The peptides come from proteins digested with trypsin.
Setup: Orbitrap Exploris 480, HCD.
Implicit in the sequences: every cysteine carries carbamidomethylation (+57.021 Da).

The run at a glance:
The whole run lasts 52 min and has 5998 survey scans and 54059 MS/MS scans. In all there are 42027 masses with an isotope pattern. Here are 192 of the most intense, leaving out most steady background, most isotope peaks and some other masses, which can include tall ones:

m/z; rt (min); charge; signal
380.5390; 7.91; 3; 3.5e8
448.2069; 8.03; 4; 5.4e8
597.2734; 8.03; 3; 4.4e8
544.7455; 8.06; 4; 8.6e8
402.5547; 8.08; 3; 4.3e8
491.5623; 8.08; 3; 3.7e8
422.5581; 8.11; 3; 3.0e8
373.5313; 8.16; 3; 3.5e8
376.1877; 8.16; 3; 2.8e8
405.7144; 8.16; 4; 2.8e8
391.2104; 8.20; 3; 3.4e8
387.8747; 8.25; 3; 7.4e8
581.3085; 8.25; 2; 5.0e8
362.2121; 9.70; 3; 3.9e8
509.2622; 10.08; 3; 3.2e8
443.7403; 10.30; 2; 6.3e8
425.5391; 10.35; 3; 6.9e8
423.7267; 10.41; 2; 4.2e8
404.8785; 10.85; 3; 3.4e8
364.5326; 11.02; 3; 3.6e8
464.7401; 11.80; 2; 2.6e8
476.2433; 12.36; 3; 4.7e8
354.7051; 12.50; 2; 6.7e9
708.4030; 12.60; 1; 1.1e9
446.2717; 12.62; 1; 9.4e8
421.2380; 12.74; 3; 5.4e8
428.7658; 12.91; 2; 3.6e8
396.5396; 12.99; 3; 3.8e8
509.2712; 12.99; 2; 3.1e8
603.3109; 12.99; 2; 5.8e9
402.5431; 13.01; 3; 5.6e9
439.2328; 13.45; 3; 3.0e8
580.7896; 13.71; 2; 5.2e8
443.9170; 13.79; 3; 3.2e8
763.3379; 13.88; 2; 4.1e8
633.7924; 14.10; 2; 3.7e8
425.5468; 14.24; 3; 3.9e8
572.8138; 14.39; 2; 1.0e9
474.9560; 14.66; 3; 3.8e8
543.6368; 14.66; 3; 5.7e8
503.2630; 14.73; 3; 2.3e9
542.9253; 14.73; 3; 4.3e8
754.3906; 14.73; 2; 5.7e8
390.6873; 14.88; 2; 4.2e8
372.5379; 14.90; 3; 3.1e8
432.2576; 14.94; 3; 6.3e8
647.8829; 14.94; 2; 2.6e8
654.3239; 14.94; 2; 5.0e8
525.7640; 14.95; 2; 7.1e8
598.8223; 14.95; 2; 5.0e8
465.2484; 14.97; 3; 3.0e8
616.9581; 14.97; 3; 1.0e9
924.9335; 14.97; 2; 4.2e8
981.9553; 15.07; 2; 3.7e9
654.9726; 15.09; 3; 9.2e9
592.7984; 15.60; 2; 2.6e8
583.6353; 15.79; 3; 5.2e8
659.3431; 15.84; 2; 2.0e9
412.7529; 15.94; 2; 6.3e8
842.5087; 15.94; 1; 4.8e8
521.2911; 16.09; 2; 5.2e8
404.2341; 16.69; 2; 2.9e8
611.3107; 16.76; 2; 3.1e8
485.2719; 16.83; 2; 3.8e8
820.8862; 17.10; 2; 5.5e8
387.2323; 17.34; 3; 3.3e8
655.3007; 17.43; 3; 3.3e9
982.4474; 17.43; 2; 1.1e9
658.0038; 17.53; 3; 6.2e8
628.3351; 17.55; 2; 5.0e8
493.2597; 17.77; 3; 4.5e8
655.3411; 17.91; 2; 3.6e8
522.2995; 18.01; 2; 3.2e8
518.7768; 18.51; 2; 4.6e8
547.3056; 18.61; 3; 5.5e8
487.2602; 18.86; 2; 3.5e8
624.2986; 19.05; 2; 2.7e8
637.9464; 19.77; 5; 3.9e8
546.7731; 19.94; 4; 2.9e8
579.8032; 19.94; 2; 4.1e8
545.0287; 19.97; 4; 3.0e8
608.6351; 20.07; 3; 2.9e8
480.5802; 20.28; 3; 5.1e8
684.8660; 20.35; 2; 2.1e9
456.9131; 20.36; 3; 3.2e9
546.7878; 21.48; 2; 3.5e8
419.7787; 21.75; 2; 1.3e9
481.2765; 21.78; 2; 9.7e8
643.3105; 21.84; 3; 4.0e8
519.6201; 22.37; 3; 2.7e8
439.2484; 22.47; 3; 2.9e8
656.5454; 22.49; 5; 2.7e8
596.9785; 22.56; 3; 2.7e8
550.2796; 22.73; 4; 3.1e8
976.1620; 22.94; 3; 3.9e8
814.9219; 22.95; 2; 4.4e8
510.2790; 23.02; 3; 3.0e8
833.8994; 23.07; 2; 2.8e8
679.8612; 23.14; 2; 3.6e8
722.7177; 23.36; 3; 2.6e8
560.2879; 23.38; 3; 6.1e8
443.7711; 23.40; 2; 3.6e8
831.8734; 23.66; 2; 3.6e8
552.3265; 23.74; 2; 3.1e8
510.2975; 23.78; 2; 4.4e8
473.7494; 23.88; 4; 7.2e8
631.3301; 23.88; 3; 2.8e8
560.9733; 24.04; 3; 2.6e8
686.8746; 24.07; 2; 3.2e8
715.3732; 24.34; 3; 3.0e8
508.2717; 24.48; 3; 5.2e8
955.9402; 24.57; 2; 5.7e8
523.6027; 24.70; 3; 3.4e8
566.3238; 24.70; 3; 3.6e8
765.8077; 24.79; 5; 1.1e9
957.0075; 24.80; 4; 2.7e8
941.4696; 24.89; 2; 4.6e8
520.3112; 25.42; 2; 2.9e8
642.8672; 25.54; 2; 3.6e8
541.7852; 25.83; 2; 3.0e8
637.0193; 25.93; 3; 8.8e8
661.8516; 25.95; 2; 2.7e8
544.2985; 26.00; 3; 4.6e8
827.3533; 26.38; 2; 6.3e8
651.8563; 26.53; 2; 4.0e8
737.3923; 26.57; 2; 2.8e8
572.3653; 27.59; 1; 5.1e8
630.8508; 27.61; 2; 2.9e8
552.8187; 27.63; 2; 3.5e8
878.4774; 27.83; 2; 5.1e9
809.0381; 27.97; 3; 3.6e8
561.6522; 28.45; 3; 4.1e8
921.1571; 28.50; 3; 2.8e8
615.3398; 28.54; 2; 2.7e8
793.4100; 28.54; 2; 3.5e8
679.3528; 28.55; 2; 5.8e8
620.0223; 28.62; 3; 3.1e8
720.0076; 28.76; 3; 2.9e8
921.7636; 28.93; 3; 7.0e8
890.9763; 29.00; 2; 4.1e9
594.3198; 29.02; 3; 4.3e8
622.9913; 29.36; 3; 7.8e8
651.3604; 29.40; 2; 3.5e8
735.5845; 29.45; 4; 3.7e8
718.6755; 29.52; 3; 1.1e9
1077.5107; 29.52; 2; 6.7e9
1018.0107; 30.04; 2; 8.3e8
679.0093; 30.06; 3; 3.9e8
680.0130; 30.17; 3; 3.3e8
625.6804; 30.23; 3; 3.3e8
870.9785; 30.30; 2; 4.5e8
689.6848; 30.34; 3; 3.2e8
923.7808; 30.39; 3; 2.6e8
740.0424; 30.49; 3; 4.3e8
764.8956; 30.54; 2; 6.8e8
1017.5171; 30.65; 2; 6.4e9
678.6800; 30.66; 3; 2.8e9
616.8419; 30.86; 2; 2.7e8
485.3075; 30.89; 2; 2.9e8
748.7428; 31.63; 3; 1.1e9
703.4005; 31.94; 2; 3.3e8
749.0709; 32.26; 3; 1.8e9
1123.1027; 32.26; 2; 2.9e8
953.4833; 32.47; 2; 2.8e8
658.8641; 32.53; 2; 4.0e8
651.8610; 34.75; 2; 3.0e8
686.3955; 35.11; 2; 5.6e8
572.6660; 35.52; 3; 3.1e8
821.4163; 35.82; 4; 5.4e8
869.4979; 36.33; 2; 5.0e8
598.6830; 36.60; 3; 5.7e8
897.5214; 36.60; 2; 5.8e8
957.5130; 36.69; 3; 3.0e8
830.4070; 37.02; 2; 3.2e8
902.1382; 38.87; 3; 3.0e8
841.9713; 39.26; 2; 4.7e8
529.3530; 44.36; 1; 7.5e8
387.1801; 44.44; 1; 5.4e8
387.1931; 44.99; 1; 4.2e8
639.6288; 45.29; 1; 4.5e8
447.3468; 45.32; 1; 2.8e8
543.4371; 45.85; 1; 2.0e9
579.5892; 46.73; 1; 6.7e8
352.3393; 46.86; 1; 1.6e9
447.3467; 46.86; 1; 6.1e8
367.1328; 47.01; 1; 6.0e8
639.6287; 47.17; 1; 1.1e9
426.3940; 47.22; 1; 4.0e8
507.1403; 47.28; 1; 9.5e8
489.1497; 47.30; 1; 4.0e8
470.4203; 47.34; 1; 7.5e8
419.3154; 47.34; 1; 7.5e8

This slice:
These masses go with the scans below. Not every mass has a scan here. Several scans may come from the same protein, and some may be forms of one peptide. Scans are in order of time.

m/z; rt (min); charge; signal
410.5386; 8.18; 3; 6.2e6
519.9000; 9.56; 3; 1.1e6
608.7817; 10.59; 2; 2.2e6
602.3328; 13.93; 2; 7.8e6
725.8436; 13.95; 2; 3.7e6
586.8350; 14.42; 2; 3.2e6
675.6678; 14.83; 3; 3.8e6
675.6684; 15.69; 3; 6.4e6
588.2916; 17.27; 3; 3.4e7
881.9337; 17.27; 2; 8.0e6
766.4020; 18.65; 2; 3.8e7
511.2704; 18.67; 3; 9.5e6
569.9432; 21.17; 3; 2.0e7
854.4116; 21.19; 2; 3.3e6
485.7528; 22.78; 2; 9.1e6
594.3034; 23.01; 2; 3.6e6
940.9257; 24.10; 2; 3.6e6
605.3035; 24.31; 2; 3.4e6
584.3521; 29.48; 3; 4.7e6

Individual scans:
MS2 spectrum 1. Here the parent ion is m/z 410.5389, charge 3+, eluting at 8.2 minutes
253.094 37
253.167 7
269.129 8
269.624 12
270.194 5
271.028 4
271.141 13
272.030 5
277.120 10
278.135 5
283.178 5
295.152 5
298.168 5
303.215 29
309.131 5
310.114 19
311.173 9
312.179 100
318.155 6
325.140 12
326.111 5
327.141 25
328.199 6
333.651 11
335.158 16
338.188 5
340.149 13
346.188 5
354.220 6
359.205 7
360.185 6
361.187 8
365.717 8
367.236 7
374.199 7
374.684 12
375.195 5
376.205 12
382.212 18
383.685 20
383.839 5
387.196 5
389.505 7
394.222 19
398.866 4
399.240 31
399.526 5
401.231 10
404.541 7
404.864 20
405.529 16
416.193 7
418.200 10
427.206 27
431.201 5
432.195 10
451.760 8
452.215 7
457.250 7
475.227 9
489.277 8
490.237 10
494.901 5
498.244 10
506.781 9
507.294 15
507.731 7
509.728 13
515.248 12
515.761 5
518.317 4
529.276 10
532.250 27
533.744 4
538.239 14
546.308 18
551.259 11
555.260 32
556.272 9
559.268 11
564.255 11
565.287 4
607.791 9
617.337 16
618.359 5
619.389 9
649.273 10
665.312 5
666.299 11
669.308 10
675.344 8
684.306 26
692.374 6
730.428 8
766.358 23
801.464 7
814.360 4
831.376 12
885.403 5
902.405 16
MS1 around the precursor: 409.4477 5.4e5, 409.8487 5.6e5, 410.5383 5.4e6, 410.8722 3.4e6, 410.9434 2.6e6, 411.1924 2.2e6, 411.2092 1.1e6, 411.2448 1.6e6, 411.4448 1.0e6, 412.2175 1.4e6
Candidate: KAQAFEQDHR
Conf.: very strong
Fragment matches:
y4-H2O²⁺ 269.129
y4-NH3²⁺ 269.624
internal-AQA 271.141
y4²⁺ 278.135
y2-NH3 295.152
b3-NH3 311.173
y2 312.179
b3 328.199
y5-H2O²⁺ 333.651
b4-NH3 382.212
b4 399.240
parent-H2O³⁺ 404.541
parent-NH3³⁺ 404.864
y6²⁺ 416.193
y3 427.206
b5-NH3 529.276
y4-NH3 538.239
b5 546.308
y9²⁺ 551.259
y4 555.260
y5-H2O 666.299
b6 675.344
y5 684.306
y6-NH3 814.360
y6 831.376
y7 902.405

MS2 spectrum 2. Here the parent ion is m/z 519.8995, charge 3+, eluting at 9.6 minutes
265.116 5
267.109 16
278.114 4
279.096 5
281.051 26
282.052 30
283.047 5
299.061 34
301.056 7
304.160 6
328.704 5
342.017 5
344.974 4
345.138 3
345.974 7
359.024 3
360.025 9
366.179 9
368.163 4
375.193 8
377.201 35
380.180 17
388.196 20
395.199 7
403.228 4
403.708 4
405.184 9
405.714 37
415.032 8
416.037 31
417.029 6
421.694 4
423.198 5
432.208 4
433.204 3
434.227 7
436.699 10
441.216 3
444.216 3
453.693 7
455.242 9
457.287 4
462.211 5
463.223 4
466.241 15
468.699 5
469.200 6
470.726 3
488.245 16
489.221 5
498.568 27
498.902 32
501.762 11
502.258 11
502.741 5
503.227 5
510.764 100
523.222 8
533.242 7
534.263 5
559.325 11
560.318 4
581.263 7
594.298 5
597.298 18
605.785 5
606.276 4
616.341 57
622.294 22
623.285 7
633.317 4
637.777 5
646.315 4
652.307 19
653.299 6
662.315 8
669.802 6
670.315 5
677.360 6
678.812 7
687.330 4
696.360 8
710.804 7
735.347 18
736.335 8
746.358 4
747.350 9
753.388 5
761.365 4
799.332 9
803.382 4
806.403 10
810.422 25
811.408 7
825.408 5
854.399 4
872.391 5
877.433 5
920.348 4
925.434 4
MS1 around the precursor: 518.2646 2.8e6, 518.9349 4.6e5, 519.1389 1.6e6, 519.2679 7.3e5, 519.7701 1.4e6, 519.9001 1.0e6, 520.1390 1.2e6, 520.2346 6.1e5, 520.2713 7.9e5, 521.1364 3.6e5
Candidate: HEQGAVHM(ox)ADGYAR
Conf.: strong
Fragment matches:
b2 267.109
b7²⁺ 380.180
y8-CH4SO²⁺ 436.699
b8²⁺ 453.693
y4 466.241
y8²⁺ 468.699
b9²⁺ 489.221
parent-CH4SO³⁺ 498.568
parent-CH4SO³⁺ 13C 498.902
b5 523.222
y5 581.263
a6 594.298
b6 622.294
y12-NH3²⁺ 637.777
y6 652.307
y13-CH4SO²⁺ 678.812
y13²⁺ 710.804
y7 799.332
y8-CH4SO 872.391

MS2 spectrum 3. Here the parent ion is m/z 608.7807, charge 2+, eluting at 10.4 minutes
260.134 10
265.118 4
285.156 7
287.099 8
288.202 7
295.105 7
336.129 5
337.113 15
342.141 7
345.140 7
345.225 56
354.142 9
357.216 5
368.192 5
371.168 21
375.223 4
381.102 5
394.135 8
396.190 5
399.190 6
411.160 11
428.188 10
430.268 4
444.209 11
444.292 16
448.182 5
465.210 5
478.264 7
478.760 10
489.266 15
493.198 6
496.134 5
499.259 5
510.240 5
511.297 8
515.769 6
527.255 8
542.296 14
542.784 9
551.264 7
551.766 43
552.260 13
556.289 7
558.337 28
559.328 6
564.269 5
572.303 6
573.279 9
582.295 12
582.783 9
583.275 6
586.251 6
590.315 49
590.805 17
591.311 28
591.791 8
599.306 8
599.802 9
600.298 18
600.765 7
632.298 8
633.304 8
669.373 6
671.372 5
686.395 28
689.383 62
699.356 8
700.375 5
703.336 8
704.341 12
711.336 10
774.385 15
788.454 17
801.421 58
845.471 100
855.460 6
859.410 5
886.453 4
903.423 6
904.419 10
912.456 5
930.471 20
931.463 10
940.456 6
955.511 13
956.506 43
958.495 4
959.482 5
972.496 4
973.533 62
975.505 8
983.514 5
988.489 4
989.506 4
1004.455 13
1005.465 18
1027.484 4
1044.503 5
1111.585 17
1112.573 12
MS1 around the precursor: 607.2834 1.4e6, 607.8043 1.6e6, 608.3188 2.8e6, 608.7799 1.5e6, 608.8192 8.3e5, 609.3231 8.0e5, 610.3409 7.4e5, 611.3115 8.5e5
Candidate: GDNEDQNVGIR
Conf.: very strong
Fragment matches:
b3 287.099
y2 288.202
y3 345.225
y4 444.292
y5 558.337
y6-NH3 669.373
y6 686.395
y7 801.421
y8-H2O 912.456
y8 930.471
y9-NH3 1027.484
y9 1044.503
Likely co-fragmented peptide: NQQGVVTNEVK, charge 2, m/z 608.32; its peaks: b3 371.168, y3 375.223, b4 428.188, y4 489.266, b5 527.255, y5 590.315, y6 689.383, y7 788.454, y8 845.471, y9 973.533

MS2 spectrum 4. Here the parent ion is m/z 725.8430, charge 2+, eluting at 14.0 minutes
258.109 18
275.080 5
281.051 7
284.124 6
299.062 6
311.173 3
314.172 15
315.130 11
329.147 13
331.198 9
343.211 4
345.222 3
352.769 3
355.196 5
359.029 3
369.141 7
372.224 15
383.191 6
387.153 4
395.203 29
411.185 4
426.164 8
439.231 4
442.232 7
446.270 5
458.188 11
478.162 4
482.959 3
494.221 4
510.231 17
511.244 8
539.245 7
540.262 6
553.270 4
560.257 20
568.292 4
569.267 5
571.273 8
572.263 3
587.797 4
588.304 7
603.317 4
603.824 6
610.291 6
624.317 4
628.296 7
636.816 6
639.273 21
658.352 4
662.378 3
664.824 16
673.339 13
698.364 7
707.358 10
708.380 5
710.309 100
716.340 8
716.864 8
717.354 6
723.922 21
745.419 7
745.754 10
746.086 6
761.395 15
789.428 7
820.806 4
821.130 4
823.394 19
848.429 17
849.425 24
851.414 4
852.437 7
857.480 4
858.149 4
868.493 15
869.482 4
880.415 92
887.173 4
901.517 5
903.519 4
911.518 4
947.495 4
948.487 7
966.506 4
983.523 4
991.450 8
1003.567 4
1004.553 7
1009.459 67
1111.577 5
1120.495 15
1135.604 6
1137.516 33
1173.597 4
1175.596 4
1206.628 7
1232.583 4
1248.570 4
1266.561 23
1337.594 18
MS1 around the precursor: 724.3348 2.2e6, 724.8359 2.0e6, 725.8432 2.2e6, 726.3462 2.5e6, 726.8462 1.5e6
Candidate: IAEQEGIAEDGYR
Conf.: very strong
Fragment matches:
internal-EQ 258.109
b3 314.172
internal-QEG 315.130
internal-AEQ 329.147
internal-EQE-H2O 369.141
internal-EQE 387.153
y3 395.203
b4 442.232
internal-AEQE 458.188
y4 510.231
y10-H2O²⁺ 560.257
y10²⁺ 569.267
b5 571.273
b6 628.296
y5 639.273
y6 710.309
y7 823.394
y8 880.415
y9-H2O 991.450
y9 1009.459
y10-NH3 1120.495
y10 1137.516
y11 1266.561
y12 1337.594
Likely co-fragmented peptide: CGGPEVSPYSAPAR, charge 2, m/z 724.33; its peaks: b3 275.080, y3 343.211, y7 761.395, y8 848.429, y9 947.495, y11 1173.597

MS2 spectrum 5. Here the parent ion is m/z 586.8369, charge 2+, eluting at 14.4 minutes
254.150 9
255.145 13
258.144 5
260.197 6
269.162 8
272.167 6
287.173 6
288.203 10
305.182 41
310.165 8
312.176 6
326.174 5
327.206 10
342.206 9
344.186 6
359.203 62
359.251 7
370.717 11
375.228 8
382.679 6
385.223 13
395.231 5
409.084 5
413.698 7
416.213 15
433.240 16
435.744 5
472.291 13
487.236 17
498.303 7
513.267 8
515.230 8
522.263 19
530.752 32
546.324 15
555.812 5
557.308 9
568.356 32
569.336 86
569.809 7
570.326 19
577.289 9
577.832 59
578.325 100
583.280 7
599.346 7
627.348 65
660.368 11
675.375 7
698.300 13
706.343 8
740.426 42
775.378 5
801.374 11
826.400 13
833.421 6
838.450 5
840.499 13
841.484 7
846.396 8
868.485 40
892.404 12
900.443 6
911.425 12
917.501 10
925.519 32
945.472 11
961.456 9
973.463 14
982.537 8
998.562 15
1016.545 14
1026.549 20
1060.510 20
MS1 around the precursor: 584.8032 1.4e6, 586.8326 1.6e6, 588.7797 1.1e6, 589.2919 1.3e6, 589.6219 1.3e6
Candidate: RVEIEIQGTK
Conf.: very strong
Fragment matches:
y3-H2O 287.173
y3 305.182
b6²⁺ 370.717
b3 385.223
y4-NH3 416.213
y4 433.240
b4 498.303
y5 546.324
parent-H2O²⁺ 577.832
parent-NH3²⁺ 578.325
b5 627.348
y6 675.375
b6 740.426
a7 840.499
b7 868.485
y8 917.501
b8 925.519
y9-H2O 998.562
y9 1016.545
b9 1026.549

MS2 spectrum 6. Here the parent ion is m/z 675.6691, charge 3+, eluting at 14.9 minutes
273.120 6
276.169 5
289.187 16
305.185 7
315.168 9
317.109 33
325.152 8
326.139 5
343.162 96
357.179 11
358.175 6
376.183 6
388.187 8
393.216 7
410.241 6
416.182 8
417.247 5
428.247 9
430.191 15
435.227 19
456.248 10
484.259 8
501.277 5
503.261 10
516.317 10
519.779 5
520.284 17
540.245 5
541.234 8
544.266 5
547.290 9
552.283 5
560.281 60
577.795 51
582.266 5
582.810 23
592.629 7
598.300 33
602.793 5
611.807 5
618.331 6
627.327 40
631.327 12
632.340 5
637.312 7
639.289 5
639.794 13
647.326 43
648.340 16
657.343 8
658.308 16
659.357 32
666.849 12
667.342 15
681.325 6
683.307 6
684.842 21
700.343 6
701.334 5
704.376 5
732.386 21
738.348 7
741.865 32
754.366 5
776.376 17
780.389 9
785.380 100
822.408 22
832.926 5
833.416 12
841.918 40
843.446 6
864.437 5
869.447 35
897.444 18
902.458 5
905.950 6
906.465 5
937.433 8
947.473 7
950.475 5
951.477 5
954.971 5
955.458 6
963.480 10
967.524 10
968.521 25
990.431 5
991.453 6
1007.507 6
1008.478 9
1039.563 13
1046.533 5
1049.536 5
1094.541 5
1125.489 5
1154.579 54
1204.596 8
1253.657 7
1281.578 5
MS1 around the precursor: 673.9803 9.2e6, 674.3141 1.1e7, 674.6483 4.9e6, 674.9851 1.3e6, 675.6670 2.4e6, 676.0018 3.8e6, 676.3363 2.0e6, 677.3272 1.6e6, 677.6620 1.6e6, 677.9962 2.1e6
Candidate: VDQLSNDVN(deam)AVHTDVQAAK
Conf.: very strong
Fragment matches:
y3 289.187
a3 315.168
internal-SND 317.109
b3-H2O 325.152
b3-NH3 326.139
b3 343.162
internal-DQL 357.179
y4 417.247
internal-LSND 430.191
y8²⁺ 435.227
b4 456.248
y5 516.317
y10²⁺ 520.284
y11²⁺ 577.795
y12-H2O²⁺ 618.331
y12²⁺ 627.327
y13²⁺ 684.842
y7 732.386
y14²⁺ 741.865
y15-H2O²⁺ 776.376
y15²⁺ 785.380
y16-H2O²⁺ 832.926
y16-NH3²⁺ 833.416
y16²⁺ 841.918
y8 869.447
y17-NH3²⁺ 897.444
y17²⁺ 905.950
y9-NH3 951.477
y18²⁺ 963.480
y9 968.521
y10 1039.563
y11 1154.579
y12 1253.657

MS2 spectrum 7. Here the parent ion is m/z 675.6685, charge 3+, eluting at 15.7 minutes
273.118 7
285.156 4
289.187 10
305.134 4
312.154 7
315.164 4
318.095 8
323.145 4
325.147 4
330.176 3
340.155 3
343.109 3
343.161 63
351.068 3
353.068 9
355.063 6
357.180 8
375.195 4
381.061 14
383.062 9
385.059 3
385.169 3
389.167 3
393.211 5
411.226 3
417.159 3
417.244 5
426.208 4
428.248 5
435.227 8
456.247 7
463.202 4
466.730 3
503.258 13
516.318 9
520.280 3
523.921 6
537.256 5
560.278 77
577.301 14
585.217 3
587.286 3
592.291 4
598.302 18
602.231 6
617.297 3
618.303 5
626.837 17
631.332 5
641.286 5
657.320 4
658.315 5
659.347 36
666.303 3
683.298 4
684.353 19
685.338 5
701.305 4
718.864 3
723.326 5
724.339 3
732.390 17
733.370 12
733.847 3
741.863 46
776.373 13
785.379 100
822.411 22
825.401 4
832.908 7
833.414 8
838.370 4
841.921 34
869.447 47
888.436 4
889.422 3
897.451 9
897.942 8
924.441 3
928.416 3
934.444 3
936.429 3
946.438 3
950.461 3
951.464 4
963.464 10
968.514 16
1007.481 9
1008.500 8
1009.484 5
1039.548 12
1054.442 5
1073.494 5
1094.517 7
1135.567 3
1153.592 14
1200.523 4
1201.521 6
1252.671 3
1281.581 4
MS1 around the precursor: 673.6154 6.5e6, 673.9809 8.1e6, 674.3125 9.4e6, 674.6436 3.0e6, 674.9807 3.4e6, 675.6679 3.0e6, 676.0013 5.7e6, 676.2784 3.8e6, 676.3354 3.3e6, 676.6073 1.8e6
Same precursor as scan 6. A modification may sit on another residue here, which would move the fragments between the two sites. Recurring here: scan 6's y8²⁺, y9, y10, y10²⁺, y14²⁺, y15²⁺, y16²⁺ and y18²⁺.
Candidate: VDQLSN(deam)DVNAVHTDVQAAK
Conf.: very strong
Fragment matches:
internal-VNA 285.156
y3 289.187
a3 315.164
internal-SN(deam)D 318.095
b3-H2O 325.147
b3 343.161
internal-SN(deam)DV 417.159
y4 417.244
a4 428.248
y8²⁺ 435.227
b4 456.247
y5 516.318
y10²⁺ 520.280
y11²⁺ 577.301
y12²⁺ 626.837
b6-NH3 641.286
y13²⁺ 684.353
y7 732.390
y14²⁺ 741.863
y15-H2O²⁺ 776.373
y15²⁺ 785.379
y16-H2O²⁺ 832.908
y16-NH3²⁺ 833.414
y16²⁺ 841.921
y8 869.447
y18²⁺ 963.464
y9 968.514
y10 1039.548
y11 1153.592
y12 1252.671

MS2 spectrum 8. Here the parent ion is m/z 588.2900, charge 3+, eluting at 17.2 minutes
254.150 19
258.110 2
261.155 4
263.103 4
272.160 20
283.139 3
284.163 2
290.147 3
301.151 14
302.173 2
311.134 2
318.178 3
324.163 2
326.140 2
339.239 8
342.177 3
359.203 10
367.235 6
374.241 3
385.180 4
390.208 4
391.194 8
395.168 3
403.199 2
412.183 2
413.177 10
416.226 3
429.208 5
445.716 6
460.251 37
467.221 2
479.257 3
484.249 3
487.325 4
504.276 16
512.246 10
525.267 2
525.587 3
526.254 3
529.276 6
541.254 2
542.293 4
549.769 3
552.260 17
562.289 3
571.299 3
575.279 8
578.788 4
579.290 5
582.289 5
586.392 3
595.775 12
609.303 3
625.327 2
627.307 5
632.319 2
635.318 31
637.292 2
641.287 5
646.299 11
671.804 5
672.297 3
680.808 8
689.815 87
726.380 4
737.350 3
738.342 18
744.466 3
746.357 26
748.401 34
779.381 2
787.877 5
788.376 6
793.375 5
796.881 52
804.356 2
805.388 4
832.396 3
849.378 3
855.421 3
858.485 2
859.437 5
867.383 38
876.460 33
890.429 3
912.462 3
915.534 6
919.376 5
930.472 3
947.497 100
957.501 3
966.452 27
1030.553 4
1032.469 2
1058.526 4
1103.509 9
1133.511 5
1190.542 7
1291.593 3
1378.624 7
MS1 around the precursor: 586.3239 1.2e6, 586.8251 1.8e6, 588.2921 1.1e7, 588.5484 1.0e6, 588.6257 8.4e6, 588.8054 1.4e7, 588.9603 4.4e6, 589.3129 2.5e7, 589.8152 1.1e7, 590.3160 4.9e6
Candidate: GITISTSHVEYDTPSR
Conf.: very strong
Fragment matches:
b3-H2O 254.150
b3 272.160
internal-TIS-H2O 284.163
internal-TIS 302.173
y3-NH3 342.177
y3 359.203
b4-H2O 367.235
b8-H2O²⁺ 390.208
internal-STSH 413.177
y4 460.251
y9²⁺ 552.260
y5 575.279
parent-H2O³⁺ 582.289
y10²⁺ 595.775
y11-H2O²⁺ 637.292
y11²⁺ 646.299
y12-H2O²⁺ 680.808
y12²⁺ 689.815
y13-H2O²⁺ 737.350
y6 738.342
y13²⁺ 746.357
y14-H2O²⁺ 787.877
y14-H2O²⁺ 13C 788.376
y14²⁺ 796.881
y7-H2O 849.378
y7 867.383
y8 966.452
y9 1103.509
y10 1190.542
y11 1291.593
y12 1378.624
Likely co-fragmented peptide: TQAQLMLTDR, charge 2, m/z 588.80; its peaks: y2 290.147, b3 301.151, y3 391.194, b4 429.208, y4 504.276, b5 542.293, y5 635.318, y6 748.401, y7 876.460, y8 947.497

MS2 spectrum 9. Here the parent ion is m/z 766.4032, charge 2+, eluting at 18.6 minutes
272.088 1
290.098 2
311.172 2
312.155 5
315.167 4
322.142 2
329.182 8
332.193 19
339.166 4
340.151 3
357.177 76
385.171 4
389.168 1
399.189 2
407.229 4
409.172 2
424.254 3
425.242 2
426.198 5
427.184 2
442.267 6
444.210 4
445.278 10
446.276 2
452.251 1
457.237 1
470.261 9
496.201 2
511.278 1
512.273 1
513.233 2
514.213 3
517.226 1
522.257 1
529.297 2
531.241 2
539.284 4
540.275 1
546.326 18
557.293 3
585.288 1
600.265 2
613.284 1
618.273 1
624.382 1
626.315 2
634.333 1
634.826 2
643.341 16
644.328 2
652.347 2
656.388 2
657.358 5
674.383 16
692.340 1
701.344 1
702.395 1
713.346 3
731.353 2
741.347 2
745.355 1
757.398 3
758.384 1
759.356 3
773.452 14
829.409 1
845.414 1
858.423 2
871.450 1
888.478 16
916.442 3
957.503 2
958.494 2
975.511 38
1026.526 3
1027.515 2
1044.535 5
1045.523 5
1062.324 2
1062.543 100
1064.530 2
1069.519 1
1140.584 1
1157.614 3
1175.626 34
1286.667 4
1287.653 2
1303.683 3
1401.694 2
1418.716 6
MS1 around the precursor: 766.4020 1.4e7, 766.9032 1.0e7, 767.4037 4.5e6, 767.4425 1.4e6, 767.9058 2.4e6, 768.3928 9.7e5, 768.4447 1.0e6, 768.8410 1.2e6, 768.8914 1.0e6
Candidate: IDQLSSDVQTLNAK
Conf.: very strong
Fragment matches:
internal-SSD-H2O 272.088
internal-SSD 290.098
y3-NH3 315.167
a3 329.182
y3 332.193
b3-H2O 339.166
b3-NH3 340.151
b3 357.177
internal-SSDV 389.168
a4 442.267
internal-DQLS 444.210
y4 445.278
b4-H2O 452.251
internal-QTLN 457.237
b4 470.261
y5-NH3 529.297
b5-H2O 539.284
y5 546.326
b5 557.293
b6-H2O 626.315
y12-H2O²⁺ 643.341
b6 644.328
y12²⁺ 652.347
y6-NH3 657.358
y6 674.383
y13-NH3²⁺ 701.344
a7 731.353
b7-H2O 741.347
parent-H2O²⁺ 757.398
b7 759.356
y7 773.452
b8 858.423
y8-NH3 871.450
y8 888.478
y9-H2O 957.503
y9 975.511
y10-H2O 1044.535
y10-NH3 1045.523
y10 1062.543
b10-H2O 1069.519
y11-H2O 1157.614
y11 1175.626
y12-NH3 1286.667
y12 1303.683
y13-NH3 1401.694
y13 1418.716

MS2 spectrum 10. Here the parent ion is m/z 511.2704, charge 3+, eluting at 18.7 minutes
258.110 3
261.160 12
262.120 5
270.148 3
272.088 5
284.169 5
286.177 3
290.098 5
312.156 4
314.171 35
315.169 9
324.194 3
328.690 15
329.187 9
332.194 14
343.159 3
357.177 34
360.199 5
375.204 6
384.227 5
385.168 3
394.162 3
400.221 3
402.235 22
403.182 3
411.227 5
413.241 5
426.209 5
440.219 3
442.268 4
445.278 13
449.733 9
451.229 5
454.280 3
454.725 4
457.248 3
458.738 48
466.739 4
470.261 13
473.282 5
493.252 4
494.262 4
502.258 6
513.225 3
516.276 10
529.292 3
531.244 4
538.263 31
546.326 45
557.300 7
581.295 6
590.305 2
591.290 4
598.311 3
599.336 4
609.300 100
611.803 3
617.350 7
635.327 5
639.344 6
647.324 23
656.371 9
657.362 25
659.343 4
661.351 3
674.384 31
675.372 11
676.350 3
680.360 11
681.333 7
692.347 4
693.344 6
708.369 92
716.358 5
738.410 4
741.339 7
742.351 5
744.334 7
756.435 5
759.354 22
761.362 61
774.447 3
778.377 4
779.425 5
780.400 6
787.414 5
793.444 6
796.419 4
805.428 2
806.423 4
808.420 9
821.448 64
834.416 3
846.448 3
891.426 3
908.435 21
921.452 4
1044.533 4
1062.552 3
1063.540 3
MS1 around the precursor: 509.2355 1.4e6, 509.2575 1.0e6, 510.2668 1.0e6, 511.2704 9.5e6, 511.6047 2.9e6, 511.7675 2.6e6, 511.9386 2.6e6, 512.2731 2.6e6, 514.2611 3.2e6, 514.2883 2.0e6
Same neutral mass as scan 9, in a different charge state and at about the same time. The peaks in common include scan 9's b4, b5, b7, y3, y4, y5, y6 and y10.
Candidate: IDQLSSDVQTLNAK
Conf.: very strong
Fragment matches:
internal-SSD-H2O 272.088
internal-SSD 290.098
y3-NH3 315.169
y6-H2O²⁺ 328.690
a3 329.187
y3 332.194
b3 357.177
internal-TLNA 400.221
internal-LSSD 403.182
a4 442.268
y4 445.278
b4 470.261
y5-NH3 529.292
y5 546.326
b5 557.300
y6-H2O 656.371
y6-NH3 657.362
y6 674.384
b7-H2O 741.339
y7-NH3 756.435
b7 759.354
y10-H2O 1044.533
y10 1062.552

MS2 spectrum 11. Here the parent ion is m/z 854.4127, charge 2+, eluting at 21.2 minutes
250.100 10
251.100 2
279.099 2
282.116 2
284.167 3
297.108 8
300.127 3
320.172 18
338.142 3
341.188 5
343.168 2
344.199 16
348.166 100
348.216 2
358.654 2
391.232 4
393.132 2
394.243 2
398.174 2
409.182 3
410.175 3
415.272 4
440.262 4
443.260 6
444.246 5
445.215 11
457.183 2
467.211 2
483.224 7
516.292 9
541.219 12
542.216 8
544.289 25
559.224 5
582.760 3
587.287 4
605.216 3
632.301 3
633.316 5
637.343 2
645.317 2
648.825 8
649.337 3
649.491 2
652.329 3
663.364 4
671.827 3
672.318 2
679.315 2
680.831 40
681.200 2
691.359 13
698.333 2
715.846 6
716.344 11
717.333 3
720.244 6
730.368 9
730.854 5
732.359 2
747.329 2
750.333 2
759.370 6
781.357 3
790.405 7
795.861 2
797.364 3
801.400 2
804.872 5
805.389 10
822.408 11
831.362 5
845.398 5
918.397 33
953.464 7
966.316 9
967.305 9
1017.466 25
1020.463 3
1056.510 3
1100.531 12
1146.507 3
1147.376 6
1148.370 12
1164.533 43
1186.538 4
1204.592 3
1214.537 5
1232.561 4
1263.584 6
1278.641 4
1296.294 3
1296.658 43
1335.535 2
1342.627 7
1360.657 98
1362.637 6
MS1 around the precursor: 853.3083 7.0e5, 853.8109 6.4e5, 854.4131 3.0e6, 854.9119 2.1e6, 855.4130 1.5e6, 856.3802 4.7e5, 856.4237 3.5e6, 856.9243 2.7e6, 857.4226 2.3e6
Candidate: (pyro)-QHVPVFVSDEM(ox)VGHK
Conf.: very strong
Fragment matches:
y2 284.167
a3 320.172
y3 341.188
internal-PVF 344.199
b3 348.166
y4 440.262
b4 445.215
a5 516.292
b5 544.289
y10²⁺ 582.760
y5 587.287
y11²⁺ 632.301
a6 663.364
y12-H2O²⁺ 671.827
y12-NH3²⁺ 672.318
y12²⁺ 680.831
b6 691.359
y6-H2O 698.333
y6 716.344
y13²⁺ 730.368
b14²⁺ 781.357
parent-CH4SO²⁺ 822.408
y7 831.362
parent-H2O²⁺ 845.398
y8 918.397
y9-CH4SO 953.464
y9 1017.466
y10-CH4SO 1100.531
y10-H2O 1146.507
y10 1164.533
y11 1263.584
y12-CH4SO 1296.658
y12-H2O 1342.627
y12 1360.657

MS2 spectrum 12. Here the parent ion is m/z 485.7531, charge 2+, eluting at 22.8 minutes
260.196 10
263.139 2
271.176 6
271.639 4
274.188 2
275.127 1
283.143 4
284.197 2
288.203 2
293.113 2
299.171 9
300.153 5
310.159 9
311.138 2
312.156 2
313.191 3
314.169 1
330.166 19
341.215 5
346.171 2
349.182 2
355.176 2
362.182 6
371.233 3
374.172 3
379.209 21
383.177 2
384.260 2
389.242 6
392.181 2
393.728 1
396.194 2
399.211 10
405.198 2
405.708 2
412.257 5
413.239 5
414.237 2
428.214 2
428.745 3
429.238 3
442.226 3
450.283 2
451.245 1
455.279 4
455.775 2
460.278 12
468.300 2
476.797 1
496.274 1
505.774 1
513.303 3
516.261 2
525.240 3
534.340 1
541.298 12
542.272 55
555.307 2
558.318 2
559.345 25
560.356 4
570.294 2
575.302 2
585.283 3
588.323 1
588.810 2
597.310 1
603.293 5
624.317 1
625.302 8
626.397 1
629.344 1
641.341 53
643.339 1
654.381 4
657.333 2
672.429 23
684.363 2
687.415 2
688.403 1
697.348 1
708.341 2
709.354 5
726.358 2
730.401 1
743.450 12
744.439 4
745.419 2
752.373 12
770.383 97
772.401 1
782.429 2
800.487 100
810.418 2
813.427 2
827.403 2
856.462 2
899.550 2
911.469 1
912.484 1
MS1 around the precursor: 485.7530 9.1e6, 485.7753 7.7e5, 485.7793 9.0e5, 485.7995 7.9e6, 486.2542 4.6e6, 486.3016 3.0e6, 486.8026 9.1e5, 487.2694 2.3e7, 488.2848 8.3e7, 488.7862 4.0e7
Candidate: SLEVYFGR
Conf.: very strong
Fragment matches:
internal-VY 263.139
y4²⁺ 271.639
internal-YF-CO 283.143
internal-YF 311.138
b3-H2O 312.156
b3 330.166
y3-NH3 362.182
internal-EVY-H2O 374.172
y3 379.209
internal-EVY 392.181
b4 429.238
y4-NH3 525.240
y4 542.272
y5-NH3 624.317
y5 641.341
y6-H2O 752.373
y6 770.383
Likely co-fragmented peptide: AVGAIVAELK, charge 2, m/z 485.80; its peaks: y2 260.196, b4 299.171, y3 389.242, b5 412.257, y4 460.278, y5 559.345, y6 672.429, y8 800.487, y9 899.550

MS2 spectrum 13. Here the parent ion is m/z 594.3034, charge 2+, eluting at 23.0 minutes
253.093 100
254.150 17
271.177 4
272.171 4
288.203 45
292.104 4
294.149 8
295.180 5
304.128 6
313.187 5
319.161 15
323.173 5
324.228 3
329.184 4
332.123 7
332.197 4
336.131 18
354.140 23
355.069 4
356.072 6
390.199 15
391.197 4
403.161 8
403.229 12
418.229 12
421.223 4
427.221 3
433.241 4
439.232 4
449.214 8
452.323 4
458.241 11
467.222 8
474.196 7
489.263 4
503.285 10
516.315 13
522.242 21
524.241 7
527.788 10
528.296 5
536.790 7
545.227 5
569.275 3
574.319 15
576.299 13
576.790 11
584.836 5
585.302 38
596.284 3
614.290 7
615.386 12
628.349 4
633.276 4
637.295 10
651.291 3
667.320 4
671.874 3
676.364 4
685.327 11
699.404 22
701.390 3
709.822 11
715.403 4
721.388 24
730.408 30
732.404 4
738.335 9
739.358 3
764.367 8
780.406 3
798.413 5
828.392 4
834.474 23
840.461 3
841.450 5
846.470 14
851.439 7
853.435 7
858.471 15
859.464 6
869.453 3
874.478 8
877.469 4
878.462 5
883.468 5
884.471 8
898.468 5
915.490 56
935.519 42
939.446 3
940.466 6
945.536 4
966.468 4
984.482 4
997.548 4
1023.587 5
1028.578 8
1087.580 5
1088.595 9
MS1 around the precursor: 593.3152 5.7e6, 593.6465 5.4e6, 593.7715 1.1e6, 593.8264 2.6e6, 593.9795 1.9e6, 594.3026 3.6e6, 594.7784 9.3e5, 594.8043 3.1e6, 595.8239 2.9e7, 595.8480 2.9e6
Candidate: DHTLFALADGK
Conf.: very strong
Fragment matches:
b2 253.093
y3 319.161
internal-LFA 332.197
b3-H2O 336.131
b3 354.140
y4 390.199
a4 439.232
b4-H2O 449.214
b4 467.222
y5 503.285
y10-H2O²⁺ 527.788
y10²⁺ 536.790
y6 574.319
parent-H2O²⁺ 585.302
b5-H2O 596.284
b5 614.290
b6-H2O 667.320
b6 685.327
y7 721.388
b7-H2O 780.406
b7 798.413
y8 834.474
a8 841.450
b8-H2O 851.439
b8 869.453
y9 935.519
b9-H2O 966.468
b9 984.482

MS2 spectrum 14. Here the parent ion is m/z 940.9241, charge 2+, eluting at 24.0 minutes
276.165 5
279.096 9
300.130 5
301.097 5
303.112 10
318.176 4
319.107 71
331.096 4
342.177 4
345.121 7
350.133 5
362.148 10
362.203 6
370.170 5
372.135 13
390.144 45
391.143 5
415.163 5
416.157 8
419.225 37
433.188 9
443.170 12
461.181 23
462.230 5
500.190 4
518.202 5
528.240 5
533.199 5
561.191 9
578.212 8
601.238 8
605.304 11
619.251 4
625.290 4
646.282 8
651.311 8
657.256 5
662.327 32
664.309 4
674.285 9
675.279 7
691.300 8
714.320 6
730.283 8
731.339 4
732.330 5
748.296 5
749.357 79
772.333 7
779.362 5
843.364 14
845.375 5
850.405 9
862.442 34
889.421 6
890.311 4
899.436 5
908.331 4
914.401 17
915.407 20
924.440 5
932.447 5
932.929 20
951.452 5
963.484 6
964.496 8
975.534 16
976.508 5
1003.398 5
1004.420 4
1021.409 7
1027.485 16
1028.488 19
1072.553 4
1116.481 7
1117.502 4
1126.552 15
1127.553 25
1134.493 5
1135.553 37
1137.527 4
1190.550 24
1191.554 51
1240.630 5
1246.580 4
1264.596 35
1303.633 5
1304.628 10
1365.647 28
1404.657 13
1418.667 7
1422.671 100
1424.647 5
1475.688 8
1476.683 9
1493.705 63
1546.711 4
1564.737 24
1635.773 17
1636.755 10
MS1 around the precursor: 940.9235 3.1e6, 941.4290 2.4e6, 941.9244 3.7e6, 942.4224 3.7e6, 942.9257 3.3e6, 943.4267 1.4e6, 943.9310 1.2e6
Candidate: YDANNIYLAAM(ox)YGETR
Conf.: strong
Fragment matches:
y2 276.165
b2 279.096
b3 350.133
y4 462.230
b5-NH3 561.191
b5 578.212
y5 625.290
b6-NH3 674.285
b6 691.300
y6 772.333
y7-CH4SO 779.362
y7 843.364
y8-CH4SO 850.405
y8 914.401
y9-CH4SO 963.484
y9 1027.485
y9 13C 1028.488
y10-CH4SO 1126.552
y10 1190.550
y11 1303.633

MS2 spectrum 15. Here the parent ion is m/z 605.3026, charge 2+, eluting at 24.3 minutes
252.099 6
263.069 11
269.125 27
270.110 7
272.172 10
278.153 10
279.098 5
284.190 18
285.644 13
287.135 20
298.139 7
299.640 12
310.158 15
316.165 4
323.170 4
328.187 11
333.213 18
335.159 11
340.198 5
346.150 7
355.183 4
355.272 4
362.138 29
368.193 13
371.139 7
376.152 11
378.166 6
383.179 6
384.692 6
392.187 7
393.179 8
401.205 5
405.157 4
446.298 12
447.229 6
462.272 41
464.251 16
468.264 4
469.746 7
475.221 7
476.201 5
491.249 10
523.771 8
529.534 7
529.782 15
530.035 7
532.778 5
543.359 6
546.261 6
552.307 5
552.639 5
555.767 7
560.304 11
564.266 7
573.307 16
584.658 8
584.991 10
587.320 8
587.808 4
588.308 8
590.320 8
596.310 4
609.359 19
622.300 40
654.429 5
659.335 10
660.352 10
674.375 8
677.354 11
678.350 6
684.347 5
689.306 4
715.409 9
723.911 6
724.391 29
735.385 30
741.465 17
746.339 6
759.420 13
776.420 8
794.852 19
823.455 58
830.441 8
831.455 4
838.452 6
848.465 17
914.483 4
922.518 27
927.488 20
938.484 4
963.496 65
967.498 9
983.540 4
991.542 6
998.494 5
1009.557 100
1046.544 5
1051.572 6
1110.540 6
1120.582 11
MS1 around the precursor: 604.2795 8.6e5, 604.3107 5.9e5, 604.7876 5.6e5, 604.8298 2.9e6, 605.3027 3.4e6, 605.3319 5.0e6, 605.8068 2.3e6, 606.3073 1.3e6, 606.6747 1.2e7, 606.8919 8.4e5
Candidate: VM(ox)DLICPFAK
Conf.: very strong
Fragment matches:
b3-CH4SO 298.139
internal-PFA 316.165
b3 362.138
y6²⁺ 368.193
internal-M(ox)DL 376.152
internal-CPF 405.157
a4 447.229
y4 462.272
b4 475.221
y9-CH4SO²⁺ 523.771
y9²⁺ 555.767
parent-CH4SO²⁺ 573.307
b5 588.308
parent-H2O²⁺ 596.310
y5 622.300
y6 735.385
y7-NH3 831.455
y7 848.465
y8 963.496
y9 1110.540
Likely co-fragmented peptide: AQSVVDYLVSK, charge 2, m/z 604.83; its peaks: b3 287.135, y3 333.213, y4 446.298, y5 609.359, y6 724.391, y7 823.455, y8 922.518, y9 1009.557

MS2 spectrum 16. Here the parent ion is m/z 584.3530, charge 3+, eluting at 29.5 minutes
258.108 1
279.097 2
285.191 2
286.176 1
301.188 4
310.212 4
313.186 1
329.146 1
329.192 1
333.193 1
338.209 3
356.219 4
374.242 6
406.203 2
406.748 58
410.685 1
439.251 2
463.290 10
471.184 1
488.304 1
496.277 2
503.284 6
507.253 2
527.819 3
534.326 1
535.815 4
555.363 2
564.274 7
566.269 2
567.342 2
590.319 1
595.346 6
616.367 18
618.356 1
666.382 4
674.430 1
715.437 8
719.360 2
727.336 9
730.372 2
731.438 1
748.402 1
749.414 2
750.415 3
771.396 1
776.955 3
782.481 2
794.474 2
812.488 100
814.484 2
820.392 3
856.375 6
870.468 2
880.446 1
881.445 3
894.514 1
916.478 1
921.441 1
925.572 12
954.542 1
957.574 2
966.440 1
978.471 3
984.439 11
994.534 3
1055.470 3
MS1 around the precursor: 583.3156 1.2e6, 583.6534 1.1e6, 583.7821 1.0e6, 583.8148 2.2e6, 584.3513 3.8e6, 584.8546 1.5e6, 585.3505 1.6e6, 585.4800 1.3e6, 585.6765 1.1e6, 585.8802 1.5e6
Candidate: ISNIRELLPVLEGVAK
Conf.: strong
Fragment matches:
internal-LPV 310.212
internal-ELL-H2O 338.209
internal-ELL 356.219
y4 374.242
y8²⁺ 406.748
y9²⁺ 463.290
internal-PVLEG 496.277
y5 503.284
internal-PVLEGV 595.346
y6 616.367
y7 715.437
y8-H2O 794.474
y8 812.488
y9 925.572

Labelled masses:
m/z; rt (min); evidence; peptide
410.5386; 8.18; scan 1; KAQAFEQDHR
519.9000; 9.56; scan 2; HEQGAVHM(ox)ADGYAR
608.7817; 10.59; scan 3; GDNEDQNVGIR
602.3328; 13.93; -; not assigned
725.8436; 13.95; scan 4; IAEQEGIAEDGYR
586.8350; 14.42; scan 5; RVEIEIQGTK
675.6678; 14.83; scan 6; VDQLSNDVN(deam)AVHTDVQAAK
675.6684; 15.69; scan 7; VDQLSN(deam)DVNAVHTDVQAAK
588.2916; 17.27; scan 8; GITISTSHVEYDTPSR
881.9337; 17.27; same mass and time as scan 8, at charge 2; GITISTSHVEYDTPSR
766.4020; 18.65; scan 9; IDQLSSDVQTLNAK
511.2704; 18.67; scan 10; IDQLSSDVQTLNAK
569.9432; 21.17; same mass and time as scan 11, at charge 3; (pyro)-QHVPVFVSDEM(ox)VGHK
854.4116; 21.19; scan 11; (pyro)-QHVPVFVSDEM(ox)VGHK
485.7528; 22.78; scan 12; SLEVYFGR
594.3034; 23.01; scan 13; DHTLFALADGK
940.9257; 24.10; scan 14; YDANNIYLAAM(ox)YGETR
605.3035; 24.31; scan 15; VM(ox)DLICPFAK
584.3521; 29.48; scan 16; ISNIRELLPVLEGVAK